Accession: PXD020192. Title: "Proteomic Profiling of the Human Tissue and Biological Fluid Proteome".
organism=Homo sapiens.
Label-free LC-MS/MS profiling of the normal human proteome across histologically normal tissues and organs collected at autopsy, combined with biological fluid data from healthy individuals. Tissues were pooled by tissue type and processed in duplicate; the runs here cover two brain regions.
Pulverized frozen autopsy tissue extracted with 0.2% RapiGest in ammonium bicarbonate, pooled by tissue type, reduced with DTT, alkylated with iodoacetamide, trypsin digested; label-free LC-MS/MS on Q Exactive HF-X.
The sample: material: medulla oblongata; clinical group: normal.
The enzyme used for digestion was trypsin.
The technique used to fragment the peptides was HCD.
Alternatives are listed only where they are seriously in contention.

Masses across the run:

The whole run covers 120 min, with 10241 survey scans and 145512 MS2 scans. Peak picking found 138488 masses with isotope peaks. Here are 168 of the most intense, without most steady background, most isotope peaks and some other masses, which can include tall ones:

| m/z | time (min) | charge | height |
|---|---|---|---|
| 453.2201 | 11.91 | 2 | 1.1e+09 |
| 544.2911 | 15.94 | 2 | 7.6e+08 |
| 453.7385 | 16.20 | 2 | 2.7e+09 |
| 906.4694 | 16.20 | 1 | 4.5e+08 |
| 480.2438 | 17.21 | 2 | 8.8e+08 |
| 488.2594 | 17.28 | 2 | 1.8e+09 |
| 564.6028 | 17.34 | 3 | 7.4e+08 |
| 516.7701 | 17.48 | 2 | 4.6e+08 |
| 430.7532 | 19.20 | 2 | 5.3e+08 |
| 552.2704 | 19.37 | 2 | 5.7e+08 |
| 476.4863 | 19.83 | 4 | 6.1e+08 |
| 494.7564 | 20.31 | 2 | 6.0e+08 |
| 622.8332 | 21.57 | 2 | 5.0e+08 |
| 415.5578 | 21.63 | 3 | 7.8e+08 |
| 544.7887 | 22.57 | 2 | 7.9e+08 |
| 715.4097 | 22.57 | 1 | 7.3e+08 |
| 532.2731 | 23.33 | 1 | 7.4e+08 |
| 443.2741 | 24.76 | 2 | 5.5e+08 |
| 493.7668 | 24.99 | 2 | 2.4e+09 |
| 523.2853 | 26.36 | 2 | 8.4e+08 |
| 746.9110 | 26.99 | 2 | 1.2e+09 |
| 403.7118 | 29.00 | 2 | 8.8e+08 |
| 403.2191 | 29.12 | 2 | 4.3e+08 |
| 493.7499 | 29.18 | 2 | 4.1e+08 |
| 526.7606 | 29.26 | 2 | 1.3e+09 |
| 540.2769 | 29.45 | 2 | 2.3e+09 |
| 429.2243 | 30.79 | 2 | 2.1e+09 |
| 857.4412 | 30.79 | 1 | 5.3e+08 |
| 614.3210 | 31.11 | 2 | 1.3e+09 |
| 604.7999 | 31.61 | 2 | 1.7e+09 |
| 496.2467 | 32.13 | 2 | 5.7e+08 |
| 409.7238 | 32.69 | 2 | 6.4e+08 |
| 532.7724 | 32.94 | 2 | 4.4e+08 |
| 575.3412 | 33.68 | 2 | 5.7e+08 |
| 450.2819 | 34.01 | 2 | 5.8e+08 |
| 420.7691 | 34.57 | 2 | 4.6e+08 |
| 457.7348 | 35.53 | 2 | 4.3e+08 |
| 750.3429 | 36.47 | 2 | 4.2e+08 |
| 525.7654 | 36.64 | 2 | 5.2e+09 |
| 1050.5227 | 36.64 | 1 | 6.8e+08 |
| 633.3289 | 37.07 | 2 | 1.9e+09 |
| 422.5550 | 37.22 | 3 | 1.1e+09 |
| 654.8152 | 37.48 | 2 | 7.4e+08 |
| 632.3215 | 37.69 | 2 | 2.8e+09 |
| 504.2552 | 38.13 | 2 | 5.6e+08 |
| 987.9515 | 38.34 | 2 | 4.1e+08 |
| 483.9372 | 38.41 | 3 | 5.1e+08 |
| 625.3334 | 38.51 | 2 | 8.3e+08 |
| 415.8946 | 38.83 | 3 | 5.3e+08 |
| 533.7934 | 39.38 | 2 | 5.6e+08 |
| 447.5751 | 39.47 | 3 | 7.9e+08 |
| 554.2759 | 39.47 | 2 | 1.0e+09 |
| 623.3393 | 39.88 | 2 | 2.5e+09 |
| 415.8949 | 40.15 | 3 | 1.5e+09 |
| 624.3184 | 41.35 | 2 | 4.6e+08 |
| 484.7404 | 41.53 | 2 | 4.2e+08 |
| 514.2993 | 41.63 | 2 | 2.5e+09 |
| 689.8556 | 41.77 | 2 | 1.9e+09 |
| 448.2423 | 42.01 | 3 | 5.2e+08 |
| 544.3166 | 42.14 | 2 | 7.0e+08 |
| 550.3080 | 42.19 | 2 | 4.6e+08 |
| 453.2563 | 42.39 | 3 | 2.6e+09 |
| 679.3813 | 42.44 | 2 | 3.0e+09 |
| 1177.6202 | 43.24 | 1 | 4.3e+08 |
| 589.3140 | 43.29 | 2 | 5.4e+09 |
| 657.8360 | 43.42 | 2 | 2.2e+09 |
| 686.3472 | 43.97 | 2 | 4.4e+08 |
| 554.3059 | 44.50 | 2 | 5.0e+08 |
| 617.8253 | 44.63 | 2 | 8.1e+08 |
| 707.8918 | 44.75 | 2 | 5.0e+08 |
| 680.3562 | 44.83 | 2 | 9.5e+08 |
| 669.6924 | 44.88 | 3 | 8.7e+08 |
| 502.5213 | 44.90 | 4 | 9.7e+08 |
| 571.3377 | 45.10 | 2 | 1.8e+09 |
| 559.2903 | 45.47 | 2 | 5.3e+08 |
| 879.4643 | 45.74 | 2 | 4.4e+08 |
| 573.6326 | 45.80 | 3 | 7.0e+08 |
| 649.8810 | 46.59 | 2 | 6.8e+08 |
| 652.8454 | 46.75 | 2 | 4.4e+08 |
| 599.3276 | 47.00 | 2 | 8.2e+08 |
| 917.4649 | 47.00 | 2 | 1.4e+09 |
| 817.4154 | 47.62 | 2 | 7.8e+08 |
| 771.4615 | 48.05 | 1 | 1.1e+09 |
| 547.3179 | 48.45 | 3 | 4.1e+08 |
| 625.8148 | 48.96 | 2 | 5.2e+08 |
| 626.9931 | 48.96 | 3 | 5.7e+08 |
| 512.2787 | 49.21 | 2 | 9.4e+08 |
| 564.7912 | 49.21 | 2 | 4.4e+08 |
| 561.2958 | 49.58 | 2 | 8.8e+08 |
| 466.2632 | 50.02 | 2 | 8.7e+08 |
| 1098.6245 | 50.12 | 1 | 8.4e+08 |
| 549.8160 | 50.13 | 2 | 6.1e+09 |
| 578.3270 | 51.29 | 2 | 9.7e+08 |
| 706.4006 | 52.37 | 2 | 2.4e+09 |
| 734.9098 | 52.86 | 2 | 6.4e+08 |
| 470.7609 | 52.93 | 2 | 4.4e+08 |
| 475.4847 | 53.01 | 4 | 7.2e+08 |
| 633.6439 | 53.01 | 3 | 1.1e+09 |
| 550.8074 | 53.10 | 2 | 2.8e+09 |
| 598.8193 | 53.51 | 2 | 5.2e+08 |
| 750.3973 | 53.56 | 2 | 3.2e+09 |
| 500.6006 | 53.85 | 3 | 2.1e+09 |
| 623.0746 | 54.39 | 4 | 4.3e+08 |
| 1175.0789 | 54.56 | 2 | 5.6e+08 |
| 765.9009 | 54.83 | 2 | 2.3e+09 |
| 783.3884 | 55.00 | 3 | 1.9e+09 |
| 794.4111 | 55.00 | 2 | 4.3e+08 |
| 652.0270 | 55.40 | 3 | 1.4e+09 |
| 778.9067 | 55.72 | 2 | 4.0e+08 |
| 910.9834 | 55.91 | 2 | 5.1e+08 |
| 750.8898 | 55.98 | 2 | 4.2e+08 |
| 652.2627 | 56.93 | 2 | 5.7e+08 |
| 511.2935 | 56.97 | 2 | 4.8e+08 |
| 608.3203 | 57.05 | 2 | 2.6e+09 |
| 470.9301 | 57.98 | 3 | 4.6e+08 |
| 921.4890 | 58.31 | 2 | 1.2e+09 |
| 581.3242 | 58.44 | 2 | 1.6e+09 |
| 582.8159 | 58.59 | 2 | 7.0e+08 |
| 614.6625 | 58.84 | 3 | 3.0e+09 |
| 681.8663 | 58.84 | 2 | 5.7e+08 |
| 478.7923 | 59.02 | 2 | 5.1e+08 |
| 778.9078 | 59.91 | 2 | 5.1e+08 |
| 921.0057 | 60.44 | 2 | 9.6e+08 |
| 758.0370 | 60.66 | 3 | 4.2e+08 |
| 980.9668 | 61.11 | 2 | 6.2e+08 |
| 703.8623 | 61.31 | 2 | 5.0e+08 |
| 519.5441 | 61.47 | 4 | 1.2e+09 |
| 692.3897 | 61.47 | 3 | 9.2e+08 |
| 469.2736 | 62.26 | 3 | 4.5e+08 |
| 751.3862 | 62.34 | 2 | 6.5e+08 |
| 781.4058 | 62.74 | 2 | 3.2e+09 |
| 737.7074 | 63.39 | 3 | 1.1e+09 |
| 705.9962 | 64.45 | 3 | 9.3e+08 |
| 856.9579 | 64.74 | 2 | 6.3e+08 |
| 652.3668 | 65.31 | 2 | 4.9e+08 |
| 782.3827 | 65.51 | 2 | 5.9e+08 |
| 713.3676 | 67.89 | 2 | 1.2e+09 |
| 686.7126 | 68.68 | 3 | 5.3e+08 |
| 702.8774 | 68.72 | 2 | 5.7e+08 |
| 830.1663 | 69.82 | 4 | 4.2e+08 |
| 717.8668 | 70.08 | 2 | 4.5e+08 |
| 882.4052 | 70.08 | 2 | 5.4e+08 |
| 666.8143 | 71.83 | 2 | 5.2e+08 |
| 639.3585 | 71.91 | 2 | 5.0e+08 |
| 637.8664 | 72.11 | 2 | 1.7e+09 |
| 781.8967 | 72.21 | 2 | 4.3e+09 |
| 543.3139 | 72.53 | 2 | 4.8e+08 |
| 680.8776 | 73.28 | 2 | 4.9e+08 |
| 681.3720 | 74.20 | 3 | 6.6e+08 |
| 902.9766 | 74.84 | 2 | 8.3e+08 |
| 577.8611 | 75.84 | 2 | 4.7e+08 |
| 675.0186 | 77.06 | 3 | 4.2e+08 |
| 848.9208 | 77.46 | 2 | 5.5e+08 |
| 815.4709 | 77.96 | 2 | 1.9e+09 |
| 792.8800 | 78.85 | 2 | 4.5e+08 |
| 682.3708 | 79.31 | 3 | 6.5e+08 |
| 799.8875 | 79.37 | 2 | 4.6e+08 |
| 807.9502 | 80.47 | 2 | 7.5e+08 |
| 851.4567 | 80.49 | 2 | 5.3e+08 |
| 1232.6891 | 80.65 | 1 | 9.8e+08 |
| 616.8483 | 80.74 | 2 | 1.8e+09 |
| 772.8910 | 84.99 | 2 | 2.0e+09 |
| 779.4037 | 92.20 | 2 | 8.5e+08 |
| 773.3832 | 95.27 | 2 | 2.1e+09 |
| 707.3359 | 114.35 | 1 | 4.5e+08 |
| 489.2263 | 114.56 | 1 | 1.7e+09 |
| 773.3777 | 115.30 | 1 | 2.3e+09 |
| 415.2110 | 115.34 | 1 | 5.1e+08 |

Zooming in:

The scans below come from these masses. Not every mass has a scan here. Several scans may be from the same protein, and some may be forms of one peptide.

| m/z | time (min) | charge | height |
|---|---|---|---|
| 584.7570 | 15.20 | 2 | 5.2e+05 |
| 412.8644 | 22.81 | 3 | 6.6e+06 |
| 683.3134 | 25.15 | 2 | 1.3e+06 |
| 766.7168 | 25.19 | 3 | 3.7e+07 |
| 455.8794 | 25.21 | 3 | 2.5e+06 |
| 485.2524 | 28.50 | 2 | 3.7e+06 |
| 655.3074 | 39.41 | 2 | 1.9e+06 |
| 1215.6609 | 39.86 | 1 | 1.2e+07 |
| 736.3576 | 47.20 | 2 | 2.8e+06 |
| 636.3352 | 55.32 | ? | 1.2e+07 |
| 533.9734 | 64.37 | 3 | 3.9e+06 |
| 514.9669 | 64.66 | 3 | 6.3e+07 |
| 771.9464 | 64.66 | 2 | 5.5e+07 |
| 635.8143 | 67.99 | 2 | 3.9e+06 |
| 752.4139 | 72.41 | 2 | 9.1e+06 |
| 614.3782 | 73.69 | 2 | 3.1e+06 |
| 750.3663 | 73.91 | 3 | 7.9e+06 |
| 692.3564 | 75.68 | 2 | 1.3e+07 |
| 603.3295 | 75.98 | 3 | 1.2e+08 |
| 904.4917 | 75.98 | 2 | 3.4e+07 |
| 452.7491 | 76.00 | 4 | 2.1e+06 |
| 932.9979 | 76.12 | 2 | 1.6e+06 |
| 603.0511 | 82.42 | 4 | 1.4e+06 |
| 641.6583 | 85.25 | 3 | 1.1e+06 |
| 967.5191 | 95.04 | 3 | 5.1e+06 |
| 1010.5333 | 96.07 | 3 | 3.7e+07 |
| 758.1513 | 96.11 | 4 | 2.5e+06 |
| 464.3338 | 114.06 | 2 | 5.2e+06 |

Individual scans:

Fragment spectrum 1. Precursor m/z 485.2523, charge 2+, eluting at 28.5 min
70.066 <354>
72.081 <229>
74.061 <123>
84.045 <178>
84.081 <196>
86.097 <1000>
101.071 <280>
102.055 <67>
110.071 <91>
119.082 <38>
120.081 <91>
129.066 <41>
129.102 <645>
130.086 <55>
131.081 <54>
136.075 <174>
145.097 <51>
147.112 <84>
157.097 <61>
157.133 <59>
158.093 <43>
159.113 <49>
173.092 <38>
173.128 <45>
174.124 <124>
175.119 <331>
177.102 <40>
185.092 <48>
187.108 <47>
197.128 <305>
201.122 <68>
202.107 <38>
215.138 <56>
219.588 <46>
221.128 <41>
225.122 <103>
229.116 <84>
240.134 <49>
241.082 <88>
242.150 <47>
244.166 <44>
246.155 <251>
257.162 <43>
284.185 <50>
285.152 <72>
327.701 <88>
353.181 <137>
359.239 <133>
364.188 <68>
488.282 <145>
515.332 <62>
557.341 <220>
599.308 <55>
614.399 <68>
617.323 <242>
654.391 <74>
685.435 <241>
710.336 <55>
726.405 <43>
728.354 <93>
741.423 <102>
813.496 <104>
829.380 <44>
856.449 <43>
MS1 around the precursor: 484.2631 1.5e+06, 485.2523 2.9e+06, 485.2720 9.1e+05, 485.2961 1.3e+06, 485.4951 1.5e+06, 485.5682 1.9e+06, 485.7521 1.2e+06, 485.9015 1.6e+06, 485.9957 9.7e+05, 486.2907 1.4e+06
Fragment matches:
y1 +R 175.12
y2 +A 246.16
y3 +L 359.24
y4 +E 488.28
y5 +E 617.32
b3 +[Gln->pyro-Glu]-QQL 353.18
y1-NH3 158.09
y5-H2O 599.31
a1 84.05
immonium L/I 86.10
immonium Q 101.07
immonium E 102.06
Sequences that fit:
- [Gln->pyro-Glu]-QQLEELAR, probability 0.90
- [Gln->pyro-Glu]-QLQEELAR, probability 0.05
The peaks leave doubt about the order of one residue pair.
From: Glutathione synthetase (GSS, P48637)

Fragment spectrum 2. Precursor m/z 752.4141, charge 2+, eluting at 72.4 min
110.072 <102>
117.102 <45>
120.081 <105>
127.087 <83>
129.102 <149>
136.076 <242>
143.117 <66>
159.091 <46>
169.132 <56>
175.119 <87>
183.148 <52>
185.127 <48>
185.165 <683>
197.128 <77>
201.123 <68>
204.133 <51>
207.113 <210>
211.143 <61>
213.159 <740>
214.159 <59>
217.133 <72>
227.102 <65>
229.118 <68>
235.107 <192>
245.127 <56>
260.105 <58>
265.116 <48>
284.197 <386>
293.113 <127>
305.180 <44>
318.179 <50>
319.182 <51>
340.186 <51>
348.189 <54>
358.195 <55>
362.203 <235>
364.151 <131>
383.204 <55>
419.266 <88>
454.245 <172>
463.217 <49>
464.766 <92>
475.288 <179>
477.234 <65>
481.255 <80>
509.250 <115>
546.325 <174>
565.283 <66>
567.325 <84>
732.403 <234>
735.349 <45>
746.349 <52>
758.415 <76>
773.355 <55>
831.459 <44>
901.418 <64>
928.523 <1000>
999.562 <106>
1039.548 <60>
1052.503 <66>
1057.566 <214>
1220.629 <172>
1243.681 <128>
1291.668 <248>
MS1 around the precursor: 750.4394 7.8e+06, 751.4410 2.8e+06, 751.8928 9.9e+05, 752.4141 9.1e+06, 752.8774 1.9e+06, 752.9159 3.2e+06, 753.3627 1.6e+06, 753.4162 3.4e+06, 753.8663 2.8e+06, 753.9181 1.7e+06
Fragment matches:
y2 +GK 204.13
y3 +T 305.18
y4 +G 362.20
y5 +I 475.29
y6 +A 546.33
y7 +W 732.40
y9 +PV 928.52
y9^2+ 464.77
y10 +E 1057.57
y11 +Y 1220.63
y12 +A 1291.67
b2 +VL 213.16
b3 +A 284.20
y1-H2O 129.10
y7-NH3^2+ 358.20
y10-H2O 1039.55
a2 185.17
internal PV-CO 169.13
internal LA 185.13
internal PV 197.13
internal AY-CO 207.11
internal EP 227.10
internal AY 235.11
internal YE-CO 265.12
internal YE 293.11
internal LAY 348.19
internal AYE 364.15
internal PVW 383.20
internal PVWA 454.25
internal LAYE 477.23
internal PVWAI 567.33
immonium Y 136.08
immonium W 159.09
Sequences that fit:
- VLAYEPVWAIGTGK, probability 0.99
From: Triosephosphate isomerase (TPI1, P60174)

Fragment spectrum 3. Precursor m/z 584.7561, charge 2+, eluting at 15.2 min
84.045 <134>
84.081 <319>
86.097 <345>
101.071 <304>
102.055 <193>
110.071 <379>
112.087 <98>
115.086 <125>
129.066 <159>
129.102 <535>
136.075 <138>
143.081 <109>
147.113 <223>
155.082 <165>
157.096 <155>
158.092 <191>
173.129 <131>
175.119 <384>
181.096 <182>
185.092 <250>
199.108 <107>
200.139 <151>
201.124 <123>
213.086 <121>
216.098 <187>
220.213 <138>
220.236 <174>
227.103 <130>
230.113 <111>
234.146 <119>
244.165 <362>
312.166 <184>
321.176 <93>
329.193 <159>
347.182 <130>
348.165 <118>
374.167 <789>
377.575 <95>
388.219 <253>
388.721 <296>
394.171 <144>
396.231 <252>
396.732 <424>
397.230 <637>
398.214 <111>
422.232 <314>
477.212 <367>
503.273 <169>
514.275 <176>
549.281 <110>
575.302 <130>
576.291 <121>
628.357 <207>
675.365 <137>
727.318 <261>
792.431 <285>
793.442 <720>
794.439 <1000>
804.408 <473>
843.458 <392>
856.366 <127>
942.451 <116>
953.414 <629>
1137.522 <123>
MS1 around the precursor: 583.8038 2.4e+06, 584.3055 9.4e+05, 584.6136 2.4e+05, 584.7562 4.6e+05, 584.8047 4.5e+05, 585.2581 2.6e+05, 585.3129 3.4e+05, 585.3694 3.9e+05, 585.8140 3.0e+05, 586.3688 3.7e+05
Fragment matches:
y1 +R 175.12
y5 727.32
y6 +E 856.37
y7 +P 953.41
y7^2+ 477.21
b2 +TN 216.10
y1-NH3 158.09
immonium E-H2O 84.05
immonium Q 101.07
immonium E 102.06
immonium R-NH3 112.09
immonium Y 136.08
Sequences that fit:
- TNPETC[Carbamidomethyl]YQR, probability 0.90
From: Thymidine kinase 2, mitochondrial (TK2, O00142)

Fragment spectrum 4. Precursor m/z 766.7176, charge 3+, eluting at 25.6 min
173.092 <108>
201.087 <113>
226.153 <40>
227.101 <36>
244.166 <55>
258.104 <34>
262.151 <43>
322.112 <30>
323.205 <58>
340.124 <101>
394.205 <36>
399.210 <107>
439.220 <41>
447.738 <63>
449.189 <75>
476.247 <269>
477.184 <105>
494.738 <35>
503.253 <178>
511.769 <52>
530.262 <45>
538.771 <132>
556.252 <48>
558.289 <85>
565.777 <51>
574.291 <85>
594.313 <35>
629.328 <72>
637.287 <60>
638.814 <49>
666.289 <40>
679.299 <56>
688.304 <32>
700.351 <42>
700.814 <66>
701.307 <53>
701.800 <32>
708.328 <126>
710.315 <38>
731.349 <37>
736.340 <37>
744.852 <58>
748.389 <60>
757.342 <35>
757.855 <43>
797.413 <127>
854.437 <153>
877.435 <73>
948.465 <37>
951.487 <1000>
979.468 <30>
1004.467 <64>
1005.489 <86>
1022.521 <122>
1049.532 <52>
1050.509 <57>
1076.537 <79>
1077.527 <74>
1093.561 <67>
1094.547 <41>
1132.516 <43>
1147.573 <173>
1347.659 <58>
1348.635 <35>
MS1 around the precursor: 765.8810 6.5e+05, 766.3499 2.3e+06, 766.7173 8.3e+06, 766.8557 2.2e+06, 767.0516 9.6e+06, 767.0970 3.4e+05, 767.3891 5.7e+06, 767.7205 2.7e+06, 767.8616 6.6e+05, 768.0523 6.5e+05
Fragment matches:
y2 +PK 244.17
y6 558.29
y7 +A 629.33
y8 +A 700.35
y9 +P 797.41
y9^2+ 399.21
y10 +G 854.44
y11 +P 951.49
y11^2+ 476.25
y12 +A 1022.52
y12^2+ 511.77
y13 +A 1093.56
y22^2+ 1049.53
b2 +AE 201.09
b5^2+ +PPK 262.15
b6 +A 594.31
b9 +PEQ 948.47
b10 +E 1077.53
b12^2+ +QA 638.81
b13 +A 1347.66
b23^2+ 1076.54
y12-NH3 1005.49
y12-NH3^2+ 503.25
y13-NH3^2+ 538.77
y16-NH3^2+ 731.35
b10-H2O^2+ 530.26
a2 173.09
internal EP 227.10
internal PPK 323.21
Sequences that fit:
- AEPPKAPEQEQAAPGPAAGGEAPK, probability 0.99
From: Brain acid soluble protein 1 (BASP1, P80723)

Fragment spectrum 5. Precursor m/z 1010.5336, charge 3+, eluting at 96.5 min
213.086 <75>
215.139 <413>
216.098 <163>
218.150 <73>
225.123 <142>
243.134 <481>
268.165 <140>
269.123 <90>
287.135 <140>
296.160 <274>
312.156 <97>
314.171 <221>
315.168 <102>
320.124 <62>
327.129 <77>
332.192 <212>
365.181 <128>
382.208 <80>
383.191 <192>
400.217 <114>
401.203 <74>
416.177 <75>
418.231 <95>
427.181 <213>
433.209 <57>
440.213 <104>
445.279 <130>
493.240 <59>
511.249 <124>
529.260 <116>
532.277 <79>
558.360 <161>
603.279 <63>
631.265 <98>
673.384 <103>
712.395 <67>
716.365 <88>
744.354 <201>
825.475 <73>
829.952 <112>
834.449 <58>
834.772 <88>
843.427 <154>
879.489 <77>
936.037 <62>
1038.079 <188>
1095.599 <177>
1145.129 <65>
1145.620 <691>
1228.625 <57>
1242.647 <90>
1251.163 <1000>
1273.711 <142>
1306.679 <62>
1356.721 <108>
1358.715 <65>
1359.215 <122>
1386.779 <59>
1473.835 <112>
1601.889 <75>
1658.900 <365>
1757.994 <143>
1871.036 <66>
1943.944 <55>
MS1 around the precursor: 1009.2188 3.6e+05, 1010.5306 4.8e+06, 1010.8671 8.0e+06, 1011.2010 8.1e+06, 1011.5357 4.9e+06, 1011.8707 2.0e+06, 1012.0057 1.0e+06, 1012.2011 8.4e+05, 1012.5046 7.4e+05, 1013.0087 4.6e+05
Fragment matches:
y2 +AK 218.15
y3 +N 332.19
y4 +I 445.28
y5 +I 558.36
y6 +D 673.38
y10 1145.62
y11 +K 1273.71
y12 +L 1386.78
y13 +S 1473.84
y15 +GA 1601.89
y16 +G 1658.90
y16^2+ 829.95
y17 +V 1757.99
y17^2+ 879.49
y18 +L 1871.04
y18^2+ 936.04
y20^2+ +GF 1038.08
y21^2+ +D 1095.60
y22^2+ +V 1145.13
y24^2+ +PD 1251.16
y26^2+ +SQ 1358.72
b2 +EL 243.13
b3 +A 314.17
b4 +S 401.20
b5 +Q 529.26
y3-NH3 315.17
y24-NH3^2+ 1242.65
y25-NH3^2+ 1306.68
b2-H2O 225.12
b3-H2O 296.16
b4-H2O 383.19
b5-H2O 511.25
a2 215.14
internal PD 213.09
internal SQ 216.10
internal ASQ-H2O 269.12
internal ASQ 287.14
internal PDV 312.16
internal DGF 320.12
internal LASQ 400.22
internal PDVD 427.18
internal DGFL 433.21
internal QPDV 440.21
y26^2+ M+1 1359.22
Sequences that fit:
- ELASQPDVDGFLVGGASLKPEFVDIINAK, probability 0.99
From: Triosephosphate isomerase (TPI1, P60174)

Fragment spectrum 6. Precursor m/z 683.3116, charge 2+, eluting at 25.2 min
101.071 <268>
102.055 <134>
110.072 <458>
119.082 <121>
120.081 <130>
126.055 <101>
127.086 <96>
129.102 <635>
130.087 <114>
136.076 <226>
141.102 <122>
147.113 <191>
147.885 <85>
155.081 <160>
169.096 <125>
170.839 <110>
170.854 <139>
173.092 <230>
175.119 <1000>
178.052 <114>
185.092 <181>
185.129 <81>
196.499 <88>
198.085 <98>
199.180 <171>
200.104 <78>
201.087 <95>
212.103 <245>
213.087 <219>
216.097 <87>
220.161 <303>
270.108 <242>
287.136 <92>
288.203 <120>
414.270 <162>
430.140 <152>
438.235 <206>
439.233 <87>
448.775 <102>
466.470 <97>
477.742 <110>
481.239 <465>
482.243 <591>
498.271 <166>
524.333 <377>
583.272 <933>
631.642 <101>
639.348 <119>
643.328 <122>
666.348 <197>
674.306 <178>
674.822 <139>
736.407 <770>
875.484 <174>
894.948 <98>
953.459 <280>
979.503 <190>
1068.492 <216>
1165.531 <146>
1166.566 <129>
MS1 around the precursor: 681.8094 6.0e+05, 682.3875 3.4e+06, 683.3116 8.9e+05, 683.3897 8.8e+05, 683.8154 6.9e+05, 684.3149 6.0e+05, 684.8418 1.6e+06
Fragment matches:
y1 +R 175.12
y2 +L 288.20
y4 +HV 524.33
y5 +D 639.35
y6 +P 736.41
y8 +GC[Carbamidomethyl] 953.46
y9 +D 1068.49
y10 +P 1165.53
y10^2+ 583.27
b2 +EA 201.09
a1 102.06
a2 173.09
precursor-H2O^2+ 674.31
internal PDG 270.11
internal PDGC[Carbamidomethyl] 430.14
immonium H 110.07
Sequences that fit:
- EAPDGC[Carbamidomethyl]PDHVLR, probability 0.99
From: Neurochondrin (NCDN, Q9UBB6)

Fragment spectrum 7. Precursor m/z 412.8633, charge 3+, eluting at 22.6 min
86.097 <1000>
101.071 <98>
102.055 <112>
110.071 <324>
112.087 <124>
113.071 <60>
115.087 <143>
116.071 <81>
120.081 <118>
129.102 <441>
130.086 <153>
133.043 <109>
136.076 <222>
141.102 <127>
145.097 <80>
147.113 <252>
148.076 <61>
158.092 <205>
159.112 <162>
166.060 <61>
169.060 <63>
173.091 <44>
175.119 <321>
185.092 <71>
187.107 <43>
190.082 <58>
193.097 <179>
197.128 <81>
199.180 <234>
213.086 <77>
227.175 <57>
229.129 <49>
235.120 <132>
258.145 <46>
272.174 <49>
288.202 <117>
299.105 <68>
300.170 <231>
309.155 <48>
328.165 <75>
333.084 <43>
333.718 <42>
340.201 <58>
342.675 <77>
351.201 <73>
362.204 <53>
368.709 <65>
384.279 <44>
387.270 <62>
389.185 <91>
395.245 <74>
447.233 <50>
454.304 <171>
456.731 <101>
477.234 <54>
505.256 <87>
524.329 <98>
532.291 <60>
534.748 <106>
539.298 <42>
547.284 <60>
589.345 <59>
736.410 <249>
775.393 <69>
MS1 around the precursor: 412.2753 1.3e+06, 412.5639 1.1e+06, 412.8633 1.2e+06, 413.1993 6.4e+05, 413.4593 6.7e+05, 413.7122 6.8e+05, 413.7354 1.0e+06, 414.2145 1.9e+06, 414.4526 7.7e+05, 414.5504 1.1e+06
Against scan 6, the neutral mass is about 129.04 Da lighter. Shared peaks include that scan's y1, y2, y4 and y6.
Fragment matches:
y1 +R 175.12
y2 +L 288.20
y3 +V 387.27
y4 +H 524.33
y6 +PD 736.41
y6^2+ 368.71
y8^2+ +GC[Carbamidomethyl] 477.23
y9^2+ +D 534.75
y10^3+ +P 389.19
y1-NH3 158.09
a2 141.10
internal DGC[Carbamidomethyl] 333.08
immonium L/I 86.10
immonium H 110.07
immonium R-NH3 112.09
immonium C(cam) 133.04
Sequences that fit:
- APDGC[Carbamidomethyl]PDHVLR, probability 0.99
From: Neurochondrin (NCDN, Q9UBB6)

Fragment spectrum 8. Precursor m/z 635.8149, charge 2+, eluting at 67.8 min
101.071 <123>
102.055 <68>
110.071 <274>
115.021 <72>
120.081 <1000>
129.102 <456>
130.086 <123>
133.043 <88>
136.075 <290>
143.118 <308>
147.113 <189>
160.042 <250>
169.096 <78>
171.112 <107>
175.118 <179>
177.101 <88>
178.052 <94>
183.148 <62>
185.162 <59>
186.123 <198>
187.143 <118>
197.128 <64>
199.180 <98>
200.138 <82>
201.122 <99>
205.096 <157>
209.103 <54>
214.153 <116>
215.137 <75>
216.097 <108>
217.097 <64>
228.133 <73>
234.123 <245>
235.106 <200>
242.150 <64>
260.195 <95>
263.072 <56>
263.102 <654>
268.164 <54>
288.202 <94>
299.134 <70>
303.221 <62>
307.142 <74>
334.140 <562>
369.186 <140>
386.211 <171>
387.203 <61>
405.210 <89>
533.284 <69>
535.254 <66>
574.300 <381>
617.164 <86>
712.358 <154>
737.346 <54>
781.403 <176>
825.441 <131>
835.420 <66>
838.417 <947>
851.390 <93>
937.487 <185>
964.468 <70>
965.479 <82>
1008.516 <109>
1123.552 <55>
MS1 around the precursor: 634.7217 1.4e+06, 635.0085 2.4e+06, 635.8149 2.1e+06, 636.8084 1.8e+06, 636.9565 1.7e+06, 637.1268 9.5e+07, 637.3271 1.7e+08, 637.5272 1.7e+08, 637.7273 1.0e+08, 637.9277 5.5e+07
Fragment matches:
y1 +R 175.12
y3 +PN 386.21
y4 +F 533.28
y6 +FT 781.40
y7 +G 838.42
y8 +V 937.49
y9 +A 1008.52
y10 +D 1123.55
b2 +FD 263.10
b3 +A 334.14
y3-NH3 369.19
b9-H2O 964.47
a2 235.11
internal AV-CO 143.12
internal AV 171.11
internal GF-CO 177.10
internal GF 205.10
internal AVG 228.13
internal VGFT 405.21
immonium F 120.08
b9-H2O M+1 965.48
Sequences that fit:
- FDAVGFTFPNR, probability 0.99
From: Neurochondrin (NCDN, Q9UBB6)

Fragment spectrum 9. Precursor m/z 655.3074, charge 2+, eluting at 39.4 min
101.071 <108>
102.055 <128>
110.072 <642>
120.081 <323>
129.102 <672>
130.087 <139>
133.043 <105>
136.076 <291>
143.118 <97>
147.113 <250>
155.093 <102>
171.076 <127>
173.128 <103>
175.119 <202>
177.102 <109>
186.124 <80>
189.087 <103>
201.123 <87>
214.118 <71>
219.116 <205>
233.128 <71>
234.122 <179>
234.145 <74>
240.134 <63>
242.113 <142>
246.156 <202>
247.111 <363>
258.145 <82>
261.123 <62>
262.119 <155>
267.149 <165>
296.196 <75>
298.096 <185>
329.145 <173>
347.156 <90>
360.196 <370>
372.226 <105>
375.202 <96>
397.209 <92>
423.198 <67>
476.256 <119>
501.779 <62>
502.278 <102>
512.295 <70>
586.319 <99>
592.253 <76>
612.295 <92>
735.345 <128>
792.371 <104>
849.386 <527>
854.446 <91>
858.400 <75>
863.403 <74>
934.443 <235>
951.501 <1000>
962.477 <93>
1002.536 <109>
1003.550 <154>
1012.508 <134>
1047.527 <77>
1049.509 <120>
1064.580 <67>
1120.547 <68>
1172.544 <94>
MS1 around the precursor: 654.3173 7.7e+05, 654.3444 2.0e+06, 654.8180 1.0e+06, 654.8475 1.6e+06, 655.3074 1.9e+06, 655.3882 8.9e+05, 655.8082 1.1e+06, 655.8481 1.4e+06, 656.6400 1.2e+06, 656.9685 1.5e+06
Fragment matches:
y1 +K 147.11
y2 +S 234.15
y3 +Y 397.21
y8 1012.51
y9 +C[Carbamidomethyl] 1172.54
b2 +HC[Carbamidomethyl] 298.10
y1-H2O 129.10
y1-NH3 130.09
immonium Q 101.07
immonium H 110.07
immonium C(cam) 133.04
immonium Y 136.08
Sequences that fit:
- HC[Carbamidomethyl]WSLTQYSK, probability 0.75
- another sequence or form, probability 0.25
From: Glycogenin-1 (GYG1, P46976), if the peptide is right

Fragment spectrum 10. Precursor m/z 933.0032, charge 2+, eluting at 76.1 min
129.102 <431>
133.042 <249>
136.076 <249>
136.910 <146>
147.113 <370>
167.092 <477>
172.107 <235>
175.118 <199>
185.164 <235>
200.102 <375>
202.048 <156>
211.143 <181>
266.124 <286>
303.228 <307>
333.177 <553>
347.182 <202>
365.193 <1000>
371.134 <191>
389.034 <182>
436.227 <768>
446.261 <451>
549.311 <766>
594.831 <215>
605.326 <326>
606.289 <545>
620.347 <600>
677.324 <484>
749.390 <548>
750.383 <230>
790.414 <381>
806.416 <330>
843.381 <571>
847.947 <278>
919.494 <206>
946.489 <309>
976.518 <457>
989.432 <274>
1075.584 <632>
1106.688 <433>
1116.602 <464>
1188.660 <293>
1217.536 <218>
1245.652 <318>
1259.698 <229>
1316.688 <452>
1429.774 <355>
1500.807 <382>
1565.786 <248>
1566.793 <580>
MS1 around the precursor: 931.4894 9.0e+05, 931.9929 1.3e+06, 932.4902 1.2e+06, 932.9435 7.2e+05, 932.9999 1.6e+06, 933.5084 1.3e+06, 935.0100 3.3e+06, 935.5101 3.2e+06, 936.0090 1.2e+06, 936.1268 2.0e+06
Fragment matches:
y1 +K 147.11
y3 +GE 333.18
y4 +I 446.26
y5 +C[Carbamidomethyl] 606.29
y6 +A 677.32
y7 +I 790.41
y9 +GV 946.49
y11 +GL 1116.60
y12 +E 1245.65
y13 +A 1316.69
y14 +L 1429.77
y15 +A 1500.81
y16^2+ +H[Carbamidomethyl] 847.95
b3 +VAH[Carbamidomethyl] 365.19
b4 +A 436.23
b5 +L 549.31
b6 +A 620.35
b7 +E 749.39
b8 +G 806.42
b9 +L 919.49
b10 +G 976.52
b11 +V 1075.58
b12 +I 1188.66
b12^2+ 594.83
b13 +A 1259.70
y1-H2O 129.10
b3-H2O 347.18
internal AH[Carbamidomethyl] 266.12
immonium C(cam) 133.04
Sequences that fit:
- VAH[Carbamidomethyl]ALAEGLGVIAC[Carbamidomethyl]IGEK, probability 0.70
- another sequence or form, probability 0.30
From: Triosephosphate isomerase (TPI1, P60174), if the peptide is right

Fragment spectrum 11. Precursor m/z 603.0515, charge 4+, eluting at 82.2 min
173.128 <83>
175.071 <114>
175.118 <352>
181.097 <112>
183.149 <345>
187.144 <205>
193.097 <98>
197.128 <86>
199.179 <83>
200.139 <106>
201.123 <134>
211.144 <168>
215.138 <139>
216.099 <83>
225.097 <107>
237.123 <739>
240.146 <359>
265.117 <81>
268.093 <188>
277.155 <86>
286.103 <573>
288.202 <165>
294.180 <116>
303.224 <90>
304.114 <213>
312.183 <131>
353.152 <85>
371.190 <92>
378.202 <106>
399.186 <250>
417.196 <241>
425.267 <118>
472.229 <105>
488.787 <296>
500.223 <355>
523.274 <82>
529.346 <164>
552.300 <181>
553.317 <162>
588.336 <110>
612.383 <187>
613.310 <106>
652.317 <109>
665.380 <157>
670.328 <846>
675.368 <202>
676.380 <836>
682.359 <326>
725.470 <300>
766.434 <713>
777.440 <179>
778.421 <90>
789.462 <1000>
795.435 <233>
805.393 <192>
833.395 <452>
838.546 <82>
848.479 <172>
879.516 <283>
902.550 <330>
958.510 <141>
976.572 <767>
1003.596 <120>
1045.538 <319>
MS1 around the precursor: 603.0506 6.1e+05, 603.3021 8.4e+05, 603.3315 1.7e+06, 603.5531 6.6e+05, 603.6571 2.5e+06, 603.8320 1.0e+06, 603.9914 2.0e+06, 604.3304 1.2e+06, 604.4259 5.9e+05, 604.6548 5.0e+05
Fragment matches:
y1 +R 175.12
y2 +H 312.18
y3 +I 425.27
y4 +Q 553.32
y5 +E 682.36
y6 +L 795.44
y7 +Y 958.51
y8 +S 1045.54
y8^2+ 523.27
b2 +TY 265.12
y6-H2O 777.44
y6-NH3 778.42
a2 237.12
Sequences that fit:
- TYWEDNKNSLISYLEQIHR, probability 0.99
From: Carboxypeptidase E (CPE, P16870)
Probably mixed in: HSQFIGYPITLYLEK, charge 3, m/z 603.66; its peaks: b2 225.10, b4 500.22, y4 552.30, b5 613.31, y5 665.38, b6 670.33, y6 766.43, b7 833.40, y7 879.52, y8 976.57

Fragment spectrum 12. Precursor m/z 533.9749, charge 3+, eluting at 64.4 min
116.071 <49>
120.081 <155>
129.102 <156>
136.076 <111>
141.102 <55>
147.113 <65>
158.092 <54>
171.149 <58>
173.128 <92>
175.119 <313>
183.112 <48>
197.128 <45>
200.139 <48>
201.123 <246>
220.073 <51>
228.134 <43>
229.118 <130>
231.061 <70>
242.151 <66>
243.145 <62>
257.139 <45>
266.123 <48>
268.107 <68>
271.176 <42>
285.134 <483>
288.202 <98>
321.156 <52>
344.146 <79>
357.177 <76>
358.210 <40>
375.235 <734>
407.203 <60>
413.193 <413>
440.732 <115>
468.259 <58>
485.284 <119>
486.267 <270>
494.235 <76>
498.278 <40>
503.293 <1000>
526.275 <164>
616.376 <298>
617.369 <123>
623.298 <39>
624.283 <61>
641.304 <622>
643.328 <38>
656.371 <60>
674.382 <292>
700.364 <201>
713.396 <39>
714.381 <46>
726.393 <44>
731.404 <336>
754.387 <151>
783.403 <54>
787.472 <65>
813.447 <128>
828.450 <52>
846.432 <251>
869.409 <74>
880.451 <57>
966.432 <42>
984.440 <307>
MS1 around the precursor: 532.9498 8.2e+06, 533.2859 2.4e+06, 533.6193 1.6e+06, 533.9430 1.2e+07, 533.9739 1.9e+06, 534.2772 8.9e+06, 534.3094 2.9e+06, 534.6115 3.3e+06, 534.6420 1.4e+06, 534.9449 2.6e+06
Fragment matches:
y1 +K 147.11
y6 617.37
y7 +G 674.38
y8 +I 787.47
b6 700.36
b7 +L 813.45
b12^2+ 656.37
y1-H2O 129.10
y2-H2O 200.14
y2-NH3 201.12
y3-H2O 271.18
b2-H2O^2+ 120.08
Sequences that fit:
- KQSLGE[Carbamidomethyl]LIGTLNAAK, probability 0.15
- [Carbamidomethyl]-KQSLGELIGTLNAAK, probability 0.10
- K[Carbamidomethyl]QSLGELIGTLNAAK, probability 0.10
- another sequence or form, probability 0.65
Too few site-determining ions to place the modification firmly.
From: Triosephosphate isomerase (TPI1, P60174), if the peptide is right

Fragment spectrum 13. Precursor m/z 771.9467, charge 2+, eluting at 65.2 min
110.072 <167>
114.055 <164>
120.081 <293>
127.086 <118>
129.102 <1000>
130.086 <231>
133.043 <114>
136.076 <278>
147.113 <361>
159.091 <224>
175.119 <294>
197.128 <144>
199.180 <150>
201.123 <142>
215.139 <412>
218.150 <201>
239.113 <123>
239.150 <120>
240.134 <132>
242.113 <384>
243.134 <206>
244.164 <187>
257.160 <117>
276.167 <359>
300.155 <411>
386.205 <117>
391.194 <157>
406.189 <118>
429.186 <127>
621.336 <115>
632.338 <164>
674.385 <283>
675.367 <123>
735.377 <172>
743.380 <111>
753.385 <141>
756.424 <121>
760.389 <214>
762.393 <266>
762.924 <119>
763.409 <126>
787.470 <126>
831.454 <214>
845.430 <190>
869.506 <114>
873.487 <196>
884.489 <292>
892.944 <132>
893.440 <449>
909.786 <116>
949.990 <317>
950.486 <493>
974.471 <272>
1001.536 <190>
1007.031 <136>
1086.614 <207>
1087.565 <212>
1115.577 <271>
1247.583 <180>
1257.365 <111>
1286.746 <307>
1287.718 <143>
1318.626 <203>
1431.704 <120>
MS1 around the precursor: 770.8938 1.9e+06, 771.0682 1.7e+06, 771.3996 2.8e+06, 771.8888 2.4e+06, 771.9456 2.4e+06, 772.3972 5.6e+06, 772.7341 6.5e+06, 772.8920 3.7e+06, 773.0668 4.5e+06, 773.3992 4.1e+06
Fragment matches:
y1 +K 147.11
y2 +A 218.15
y7 674.39
y8 +I 787.47
y11 +GEL 1086.61
b2 +KQ 257.16
b7 756.42
b8 +I 869.51
y1-H2O 129.10
y1-NH3 130.09
y2-NH3 201.12
y4-NH3 386.21
b2-H2O 239.15
b2-NH3 240.13
Sequences that fit:
- KQSLGELIGTLNAAK, probability 0.90
From: Triosephosphate isomerase (TPI1, P60174)

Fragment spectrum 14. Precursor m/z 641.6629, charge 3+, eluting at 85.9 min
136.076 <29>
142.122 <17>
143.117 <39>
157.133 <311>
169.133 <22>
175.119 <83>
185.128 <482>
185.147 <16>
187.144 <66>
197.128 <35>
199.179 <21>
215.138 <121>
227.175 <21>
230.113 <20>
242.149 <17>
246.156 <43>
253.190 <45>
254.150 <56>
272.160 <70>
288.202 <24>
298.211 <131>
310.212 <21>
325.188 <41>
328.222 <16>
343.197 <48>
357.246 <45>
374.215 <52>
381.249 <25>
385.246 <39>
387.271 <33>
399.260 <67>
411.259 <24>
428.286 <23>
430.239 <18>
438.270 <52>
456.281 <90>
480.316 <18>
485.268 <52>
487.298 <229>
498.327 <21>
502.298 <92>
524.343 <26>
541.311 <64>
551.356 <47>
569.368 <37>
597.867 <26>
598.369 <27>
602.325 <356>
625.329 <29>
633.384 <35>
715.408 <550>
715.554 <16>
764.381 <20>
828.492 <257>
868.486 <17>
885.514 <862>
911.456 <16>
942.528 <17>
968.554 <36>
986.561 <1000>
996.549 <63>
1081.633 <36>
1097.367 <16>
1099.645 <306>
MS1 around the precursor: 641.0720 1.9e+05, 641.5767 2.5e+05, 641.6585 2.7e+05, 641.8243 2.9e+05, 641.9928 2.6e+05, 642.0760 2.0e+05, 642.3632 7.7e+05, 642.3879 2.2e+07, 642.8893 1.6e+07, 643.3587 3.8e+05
Fragment matches:
y1 +R 175.12
y2 +L 288.20
y3 +V 387.27
b2 +LL 227.18
b3 +T 328.22
b9^2+ 485.27
b3-H2O 310.21
b4-H2O 411.26
a2 199.18
Sequences that fit:
- LLTTKEAPDGC[Carbamidomethyl]PDHVLR with an M+1 precursor, probability 0.35
- another sequence or form, probability 0.65
From: Neurochondrin (NCDN, Q9UBB6), if the peptide is right

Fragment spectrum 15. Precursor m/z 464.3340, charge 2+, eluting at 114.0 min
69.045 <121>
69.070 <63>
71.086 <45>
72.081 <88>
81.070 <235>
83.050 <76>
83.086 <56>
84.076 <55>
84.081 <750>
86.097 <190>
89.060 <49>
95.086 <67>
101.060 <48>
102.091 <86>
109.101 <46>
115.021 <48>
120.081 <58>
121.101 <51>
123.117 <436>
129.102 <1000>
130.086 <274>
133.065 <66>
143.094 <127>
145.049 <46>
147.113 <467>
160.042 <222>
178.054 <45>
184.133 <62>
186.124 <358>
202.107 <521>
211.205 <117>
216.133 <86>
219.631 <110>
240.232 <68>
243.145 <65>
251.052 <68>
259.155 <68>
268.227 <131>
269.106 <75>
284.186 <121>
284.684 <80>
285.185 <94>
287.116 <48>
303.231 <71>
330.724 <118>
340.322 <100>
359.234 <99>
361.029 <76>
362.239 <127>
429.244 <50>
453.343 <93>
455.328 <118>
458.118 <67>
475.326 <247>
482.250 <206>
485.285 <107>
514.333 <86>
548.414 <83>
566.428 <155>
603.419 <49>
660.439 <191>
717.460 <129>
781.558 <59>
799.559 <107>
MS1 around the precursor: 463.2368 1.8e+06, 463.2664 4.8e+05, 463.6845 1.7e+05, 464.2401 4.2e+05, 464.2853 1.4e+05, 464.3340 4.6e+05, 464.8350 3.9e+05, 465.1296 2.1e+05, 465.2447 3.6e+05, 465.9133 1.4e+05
Fragment matches:
y1 +K 147.11
y3 +SK 362.24
y4 +L 475.33
y5 +K 603.42
y6 +G 660.44
y6^2+ 330.72
b1 +[Myristoyl]-G 268.23
b3 +GK 453.34
b4 +L 566.43
b6 +SK 781.56
y1-H2O 129.10
y1-NH3 130.09
b4-H2O 548.41
a1 240.23
precursor-H2O^2+ 455.33
immonium K-NH3 84.08
immonium L/I 86.10
Sequences that fit:
- [Myristoyl]-GGKLSKK, probability 0.90
From: Brain acid soluble protein 1 (BASP1, P80723)

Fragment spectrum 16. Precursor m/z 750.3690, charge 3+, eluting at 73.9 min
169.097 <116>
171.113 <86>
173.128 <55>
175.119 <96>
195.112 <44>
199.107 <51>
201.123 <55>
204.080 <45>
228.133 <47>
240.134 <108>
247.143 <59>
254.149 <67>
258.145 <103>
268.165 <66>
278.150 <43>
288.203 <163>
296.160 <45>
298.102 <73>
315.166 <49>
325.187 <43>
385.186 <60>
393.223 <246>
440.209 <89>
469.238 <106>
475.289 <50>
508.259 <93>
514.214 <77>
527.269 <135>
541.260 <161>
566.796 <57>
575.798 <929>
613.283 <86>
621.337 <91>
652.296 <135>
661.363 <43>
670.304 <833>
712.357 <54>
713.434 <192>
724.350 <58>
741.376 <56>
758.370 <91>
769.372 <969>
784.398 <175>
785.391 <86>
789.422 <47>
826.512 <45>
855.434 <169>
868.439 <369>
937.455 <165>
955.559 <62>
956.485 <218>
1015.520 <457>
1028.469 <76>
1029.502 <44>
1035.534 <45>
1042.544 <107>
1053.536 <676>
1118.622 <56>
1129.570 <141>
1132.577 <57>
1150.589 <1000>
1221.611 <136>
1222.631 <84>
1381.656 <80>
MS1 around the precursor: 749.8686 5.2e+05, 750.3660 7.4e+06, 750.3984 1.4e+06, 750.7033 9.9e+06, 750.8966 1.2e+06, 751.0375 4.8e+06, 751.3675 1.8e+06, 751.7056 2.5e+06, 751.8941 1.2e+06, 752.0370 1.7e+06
Fragment matches:
y1 +R 175.12
y3 +FA 393.22
y5 +ID 621.34
y6 +Y 784.40
y7 +A 855.43
y8 +T 956.49
y9 +P 1053.54
y9^2+ 527.27
y10 +P 1150.59
y10^2+ 575.80
y12 +C[Carbamidomethyl]A 1381.66
b2 +[Carbamidomethyl]-VP 254.15
b3 +A 325.19
b4 +D 440.21
b5 +T 541.26
b6 +E 670.30
b7 +V 769.37
b8 +V 868.44
b9 +C[Carbamidomethyl] 1028.47
y9-H2O 1035.53
y10-H2O 1132.58
y10-H2O^2+ 566.80
b6-H2O 652.30
a7 741.38
internal PA 169.10
internal PT-CO 171.11
internal PP 195.11
internal PT 199.11
internal PPT-H2O 278.15
internal PPT 296.16
internal PADTE 514.21
internal PADTEV 613.28
Sequences that fit:
- [Carbamidomethyl]-VPADTEVVC[Carbamidomethyl]APPTAYIDFAR, probability 0.75
- another sequence or form, probability 0.25
From: Triosephosphate isomerase (TPI1, P60174), if the peptide is right

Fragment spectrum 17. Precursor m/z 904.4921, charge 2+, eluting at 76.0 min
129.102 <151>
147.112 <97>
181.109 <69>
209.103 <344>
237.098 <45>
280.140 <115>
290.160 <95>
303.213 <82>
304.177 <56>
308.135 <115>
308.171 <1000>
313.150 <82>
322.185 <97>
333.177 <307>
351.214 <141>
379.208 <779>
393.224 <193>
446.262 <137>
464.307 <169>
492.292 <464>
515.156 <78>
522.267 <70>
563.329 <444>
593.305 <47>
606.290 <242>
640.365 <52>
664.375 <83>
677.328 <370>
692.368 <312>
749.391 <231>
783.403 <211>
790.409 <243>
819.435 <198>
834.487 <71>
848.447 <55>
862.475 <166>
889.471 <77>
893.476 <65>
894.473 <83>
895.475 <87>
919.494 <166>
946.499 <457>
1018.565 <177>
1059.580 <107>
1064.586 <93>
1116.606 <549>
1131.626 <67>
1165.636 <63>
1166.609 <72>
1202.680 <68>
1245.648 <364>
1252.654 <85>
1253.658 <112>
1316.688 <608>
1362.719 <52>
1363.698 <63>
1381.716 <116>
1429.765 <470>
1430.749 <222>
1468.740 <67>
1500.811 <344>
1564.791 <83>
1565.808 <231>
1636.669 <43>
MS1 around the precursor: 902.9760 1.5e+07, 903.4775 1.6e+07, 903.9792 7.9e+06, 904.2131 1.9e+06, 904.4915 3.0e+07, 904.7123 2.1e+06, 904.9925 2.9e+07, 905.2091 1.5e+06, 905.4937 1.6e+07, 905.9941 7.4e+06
Fragment matches:
y1 +K 147.11
y3 +GE 333.18
y4 +I 446.26
y5 +C[Carbamidomethyl] 606.29
y6 +A 677.33
y7 +I 790.41
y8 +V 889.47
y9 +G 946.50
y10 +L 1059.58
y11 +G 1116.61
y12 +E 1245.65
y13 +A 1316.69
y14 +L 1429.77
y15 +A 1500.81
y16^2+ +H 819.44
b3 +VAH 308.17
b4 +A 379.21
b5 +L 492.29
b6 +A 563.33
b7 +E 692.37
b8 +G 749.39
b9 +L 862.48
b10 +G 919.49
b11 +V 1018.57
b13 +IA 1202.68
b14 +C[Carbamidomethyl] 1362.72
y1-H2O 129.10
b3-H2O 290.16
a4 351.21
a7 664.38
precursor-H2O^2+ 895.48
internal AH-CO 181.11
internal AH 209.10
internal AHA 280.14
internal HAL 322.19
internal AHAL 393.22
Sequences that fit:
- VAHALAEGLGVIAC[Carbamidomethyl]IGEK, probability 0.99
From: Triosephosphate isomerase (TPI1, P60174)

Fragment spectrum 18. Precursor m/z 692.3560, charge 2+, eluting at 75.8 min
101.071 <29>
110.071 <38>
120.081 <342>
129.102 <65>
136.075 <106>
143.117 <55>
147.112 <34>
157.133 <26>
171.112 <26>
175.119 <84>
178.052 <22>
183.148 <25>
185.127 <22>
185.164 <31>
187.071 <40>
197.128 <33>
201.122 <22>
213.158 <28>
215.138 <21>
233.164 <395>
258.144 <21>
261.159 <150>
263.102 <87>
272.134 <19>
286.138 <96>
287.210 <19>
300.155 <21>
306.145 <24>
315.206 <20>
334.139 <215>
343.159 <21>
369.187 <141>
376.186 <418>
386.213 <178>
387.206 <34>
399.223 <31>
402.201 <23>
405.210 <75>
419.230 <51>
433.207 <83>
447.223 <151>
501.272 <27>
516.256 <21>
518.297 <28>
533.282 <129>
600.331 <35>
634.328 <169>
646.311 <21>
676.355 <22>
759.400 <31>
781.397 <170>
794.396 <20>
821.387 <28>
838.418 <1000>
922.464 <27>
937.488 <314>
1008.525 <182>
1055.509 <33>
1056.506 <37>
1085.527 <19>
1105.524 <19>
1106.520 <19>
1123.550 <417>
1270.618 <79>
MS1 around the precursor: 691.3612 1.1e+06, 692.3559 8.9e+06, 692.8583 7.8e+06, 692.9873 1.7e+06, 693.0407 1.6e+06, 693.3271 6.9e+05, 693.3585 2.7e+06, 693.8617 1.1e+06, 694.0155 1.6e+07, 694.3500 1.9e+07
Compared with scan 8, this peptide measures about 113.08 Da heavier. Recurring here: scan 8's y1, y3, y4, y6, y7, y8, y9 and y10. Moved by the same mass: that scan's b2 to 376.19 (b3 here), b3 to 447.22 (b4 here).
Fragment matches:
y1 +R 175.12
y3 +PN 386.21
y4 +F 533.28
y5 +T 634.33
y6 +F 781.40
y7 +G 838.42
y8 +V 937.49
y9 +A 1008.53
y10 +D 1123.55
y11 +F 1270.62
b2 +IF 261.16
b3 +D 376.19
b4 +A 447.22
y2-NH3 272.13
y3-NH3 369.19
y4-NH3 516.26
y7-NH3 821.39
y10-NH3 1106.52
a2 233.16
a4 419.23
internal AV-CO 143.12
internal AV 171.11
internal DA 187.07
internal FD 263.10
internal DAV 286.14
internal GFT 306.15
internal FDA 334.14
internal DAVG 343.16
internal VGFT 405.21
internal FDAV 433.21
immonium F 120.08
Sequences that fit:
- IFDAVGFTFPNR, probability 0.99
From: Neurochondrin (NCDN, Q9UBB6)

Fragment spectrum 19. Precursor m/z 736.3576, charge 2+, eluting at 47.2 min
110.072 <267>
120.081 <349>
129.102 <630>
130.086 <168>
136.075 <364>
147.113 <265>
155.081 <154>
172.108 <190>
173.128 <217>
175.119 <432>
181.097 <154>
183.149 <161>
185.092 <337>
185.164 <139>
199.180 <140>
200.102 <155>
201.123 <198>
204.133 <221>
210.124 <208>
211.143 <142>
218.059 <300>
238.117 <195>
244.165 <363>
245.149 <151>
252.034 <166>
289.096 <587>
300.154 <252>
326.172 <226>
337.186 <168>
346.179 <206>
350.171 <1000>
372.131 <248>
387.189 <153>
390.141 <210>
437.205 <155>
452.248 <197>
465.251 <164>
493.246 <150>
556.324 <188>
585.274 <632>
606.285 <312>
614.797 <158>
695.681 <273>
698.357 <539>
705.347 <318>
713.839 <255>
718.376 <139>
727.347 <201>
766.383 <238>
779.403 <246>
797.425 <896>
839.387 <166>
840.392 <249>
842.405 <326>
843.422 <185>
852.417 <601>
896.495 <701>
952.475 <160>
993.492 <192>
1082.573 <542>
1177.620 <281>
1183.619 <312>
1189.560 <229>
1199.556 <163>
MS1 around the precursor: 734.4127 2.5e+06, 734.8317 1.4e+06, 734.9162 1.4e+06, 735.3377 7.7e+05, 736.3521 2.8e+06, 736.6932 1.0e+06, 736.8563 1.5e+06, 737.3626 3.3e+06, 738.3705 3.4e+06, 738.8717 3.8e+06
Fragment matches:
y1 +R 175.12
y5 585.27
y6 +L 698.36
y7 +V 797.43
y8 +V 896.50
y9 +W 1082.57
y10 +T 1183.62
b2 +C[Carbamidomethyl]G 218.06
b3 +A 289.10
b4 +T 390.14
b4-H2O 372.13
precursor-H2O^2+ 727.35
immonium H 110.07
Sequences that fit:
- C[Carbamidomethyl]GATWVVLGHSER, probability 0.99
From: Triosephosphate isomerase (TPI1, P60174)

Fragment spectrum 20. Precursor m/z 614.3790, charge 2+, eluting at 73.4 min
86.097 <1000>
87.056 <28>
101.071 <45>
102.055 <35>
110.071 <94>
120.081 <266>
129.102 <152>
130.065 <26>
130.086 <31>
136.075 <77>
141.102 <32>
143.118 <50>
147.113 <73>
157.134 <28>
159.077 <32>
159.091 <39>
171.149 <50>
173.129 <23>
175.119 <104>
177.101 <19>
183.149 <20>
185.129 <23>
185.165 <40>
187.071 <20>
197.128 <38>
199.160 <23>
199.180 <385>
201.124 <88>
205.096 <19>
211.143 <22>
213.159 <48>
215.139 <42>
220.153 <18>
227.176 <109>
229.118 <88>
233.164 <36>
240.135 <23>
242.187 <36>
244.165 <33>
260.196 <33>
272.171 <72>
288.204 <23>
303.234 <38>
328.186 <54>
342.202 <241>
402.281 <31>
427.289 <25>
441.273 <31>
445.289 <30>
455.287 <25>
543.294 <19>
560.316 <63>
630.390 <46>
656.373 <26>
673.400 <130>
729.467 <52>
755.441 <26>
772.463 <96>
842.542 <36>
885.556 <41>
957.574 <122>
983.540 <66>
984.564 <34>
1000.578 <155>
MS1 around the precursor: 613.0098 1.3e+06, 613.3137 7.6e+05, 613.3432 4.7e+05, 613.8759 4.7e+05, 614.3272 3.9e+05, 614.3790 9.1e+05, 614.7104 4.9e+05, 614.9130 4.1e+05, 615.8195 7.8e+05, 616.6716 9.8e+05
Fragment matches:
y1 +K 147.11
y5 630.39
y7 +AA 772.46
y8 +I 885.56
b2 +LV 213.16
b3 +E 342.20
b4 +I 455.29
y1-H2O 129.10
y1-NH3 130.09
y7-NH3 755.44
a2 185.17
a4 427.29
immonium L/I 86.10
immonium N 87.06
immonium Q 101.07
immonium E 102.06
Sequences that fit:
- LVEIAAKNLQK with an M+1 precursor, probability 0.95
From: Peroxisomal acyl-coenzyme A oxidase 1 (ACOX1, Q15067)

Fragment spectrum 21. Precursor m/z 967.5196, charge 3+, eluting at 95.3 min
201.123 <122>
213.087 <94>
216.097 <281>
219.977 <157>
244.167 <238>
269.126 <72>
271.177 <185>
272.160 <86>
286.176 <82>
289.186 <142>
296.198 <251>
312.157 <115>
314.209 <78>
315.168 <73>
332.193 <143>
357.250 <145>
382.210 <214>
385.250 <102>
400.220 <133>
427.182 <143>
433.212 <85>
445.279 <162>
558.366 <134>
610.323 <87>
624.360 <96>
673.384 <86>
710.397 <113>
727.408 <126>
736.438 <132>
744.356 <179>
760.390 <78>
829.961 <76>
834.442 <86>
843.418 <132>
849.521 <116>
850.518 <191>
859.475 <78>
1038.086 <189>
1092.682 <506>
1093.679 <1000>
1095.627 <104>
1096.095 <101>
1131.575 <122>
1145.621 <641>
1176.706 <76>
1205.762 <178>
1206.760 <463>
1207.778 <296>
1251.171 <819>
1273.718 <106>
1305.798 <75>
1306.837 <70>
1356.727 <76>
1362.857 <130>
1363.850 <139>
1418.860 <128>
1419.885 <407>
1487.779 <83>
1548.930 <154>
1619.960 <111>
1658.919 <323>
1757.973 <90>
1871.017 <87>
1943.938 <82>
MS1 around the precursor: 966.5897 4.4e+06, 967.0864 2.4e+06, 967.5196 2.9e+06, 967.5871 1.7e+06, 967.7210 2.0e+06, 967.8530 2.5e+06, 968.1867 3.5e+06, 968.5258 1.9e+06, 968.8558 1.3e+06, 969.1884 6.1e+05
Relative to scan 5, the neutral mass is about 129.04 Da lighter. The peaks in common include scan 5's y6, y10, y11, y16, y16^2+, y17, y20^2+ and y24^2+. Shifted by that mass: scan 5's b4 to 272.16 (b3 here), b5 to 400.22 (b4 here).
Fragment matches:
y3 +NAK 332.19
y4 +I 445.28
y5 +I 558.37
y6 +D 673.38
y10 1145.62
y11 +K 1273.72
y16 1658.92
y16^2+ 829.96
y17 +V 1757.97
y20^2+ +GFL 1038.09
y24^2+ 1251.17
b3 +LAS 272.16
b4 +Q 400.22
y2-NH3 201.12
y3-NH3 315.17
b4-H2O 382.21
a3 244.17
internal GAS 216.10
internal PDV 312.16
internal PDVD 427.18
internal DGFL 433.21
Sequences that fit:
- LASQPDVDGFLVGGASLKPEFVDIINAK, probability 0.90
From: Triosephosphate isomerase (TPI1, P60174)

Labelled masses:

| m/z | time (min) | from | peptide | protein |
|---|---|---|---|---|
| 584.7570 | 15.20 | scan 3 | TNPETC[Carbamidomethyl]YQR | TK2 |
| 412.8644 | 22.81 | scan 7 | APDGC[Carbamidomethyl]PDHVLR | NCDN |
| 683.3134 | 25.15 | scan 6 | EAPDGC[Carbamidomethyl]PDHVLR | NCDN |
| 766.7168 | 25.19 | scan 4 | AEPPKAPEQEQAAPGPAAGGEAPK | BASP1 |
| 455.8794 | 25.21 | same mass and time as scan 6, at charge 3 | EAPDGC[Carbamidomethyl]PDHVLR | NCDN |
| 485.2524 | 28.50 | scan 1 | [Gln->pyro-Glu]-QQLEELAR | GSS |
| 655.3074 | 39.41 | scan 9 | HC[Carbamidomethyl]WSLTQYSK (uncertain) | GYG1, if the peptide is right |
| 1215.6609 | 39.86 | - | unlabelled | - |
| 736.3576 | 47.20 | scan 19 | C[Carbamidomethyl]GATWVVLGHSER | TPI1 |
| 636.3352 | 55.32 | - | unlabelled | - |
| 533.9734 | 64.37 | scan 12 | KQSLGE[Carbamidomethyl]LIGTLNAAK (only a guess) | TPI1, if the peptide is right |
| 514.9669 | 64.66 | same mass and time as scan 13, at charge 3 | KQSLGELIGTLNAAK | TPI1 |
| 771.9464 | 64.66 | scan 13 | KQSLGELIGTLNAAK | TPI1 |
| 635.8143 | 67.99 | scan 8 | FDAVGFTFPNR | NCDN |
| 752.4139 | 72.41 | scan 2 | VLAYEPVWAIGTGK | TPI1 |
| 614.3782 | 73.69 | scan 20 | LVEIAAKNLQK with an M+1 precursor | ACOX1 |
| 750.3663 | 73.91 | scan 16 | [Carbamidomethyl]-VPADTEVVC[Carbamidomethyl]APPTAYIDFAR (uncertain) | TPI1, if the peptide is right |
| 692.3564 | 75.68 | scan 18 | IFDAVGFTFPNR | NCDN |
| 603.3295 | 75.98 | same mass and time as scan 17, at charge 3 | VAHALAEGLGVIAC[Carbamidomethyl]IGEK | TPI1 |
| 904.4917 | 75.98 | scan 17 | VAHALAEGLGVIAC[Carbamidomethyl]IGEK | TPI1 |
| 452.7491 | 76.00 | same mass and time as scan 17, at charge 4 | VAHALAEGLGVIAC[Carbamidomethyl]IGEK | TPI1 |
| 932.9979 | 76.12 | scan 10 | VAH[Carbamidomethyl]ALAEGLGVIAC[Carbamidomethyl]IGEK (uncertain) | TPI1, if the peptide is right |
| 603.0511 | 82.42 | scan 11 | TYWEDNKNSLISYLEQIHR | CPE |
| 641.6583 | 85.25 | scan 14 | LLTTKEAPDGC[Carbamidomethyl]PDHVLR with an M+1 precursor (only a guess) | NCDN, if the peptide is right |
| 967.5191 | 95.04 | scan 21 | LASQPDVDGFLVGGASLKPEFVDIINAK | TPI1 |
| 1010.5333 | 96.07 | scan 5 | ELASQPDVDGFLVGGASLKPEFVDIINAK | TPI1 |
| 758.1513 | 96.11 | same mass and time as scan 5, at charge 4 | ELASQPDVDGFLVGGASLKPEFVDIINAK | TPI1 |
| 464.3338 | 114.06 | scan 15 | [Myristoyl]-GGKLSKK | BASP1 |

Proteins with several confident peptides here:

- Scans 2, 5, 13, 17, 19 and 21: 6 peptides of Triosephosphate isomerase (TPI1, P60174). These scans cover residues 19-33, 87-99, 114-131, 162-175 and 220-248 of its 249 residues. Scans 10, 12 and 16 may belong here too.
- Scans 4 and 15: 2 peptides of Brain acid soluble protein 1 (BASP1, P80723). These scans cover residues 2-8 and 98-121 of its 227 residues.
- Scans 6, 7, 8 and 18: 4 peptides of Neurochondrin (NCDN, Q9UBB6). These scans cover residues 76-87 and 93-104 of its 729 residues. Scan 14 may belong here too.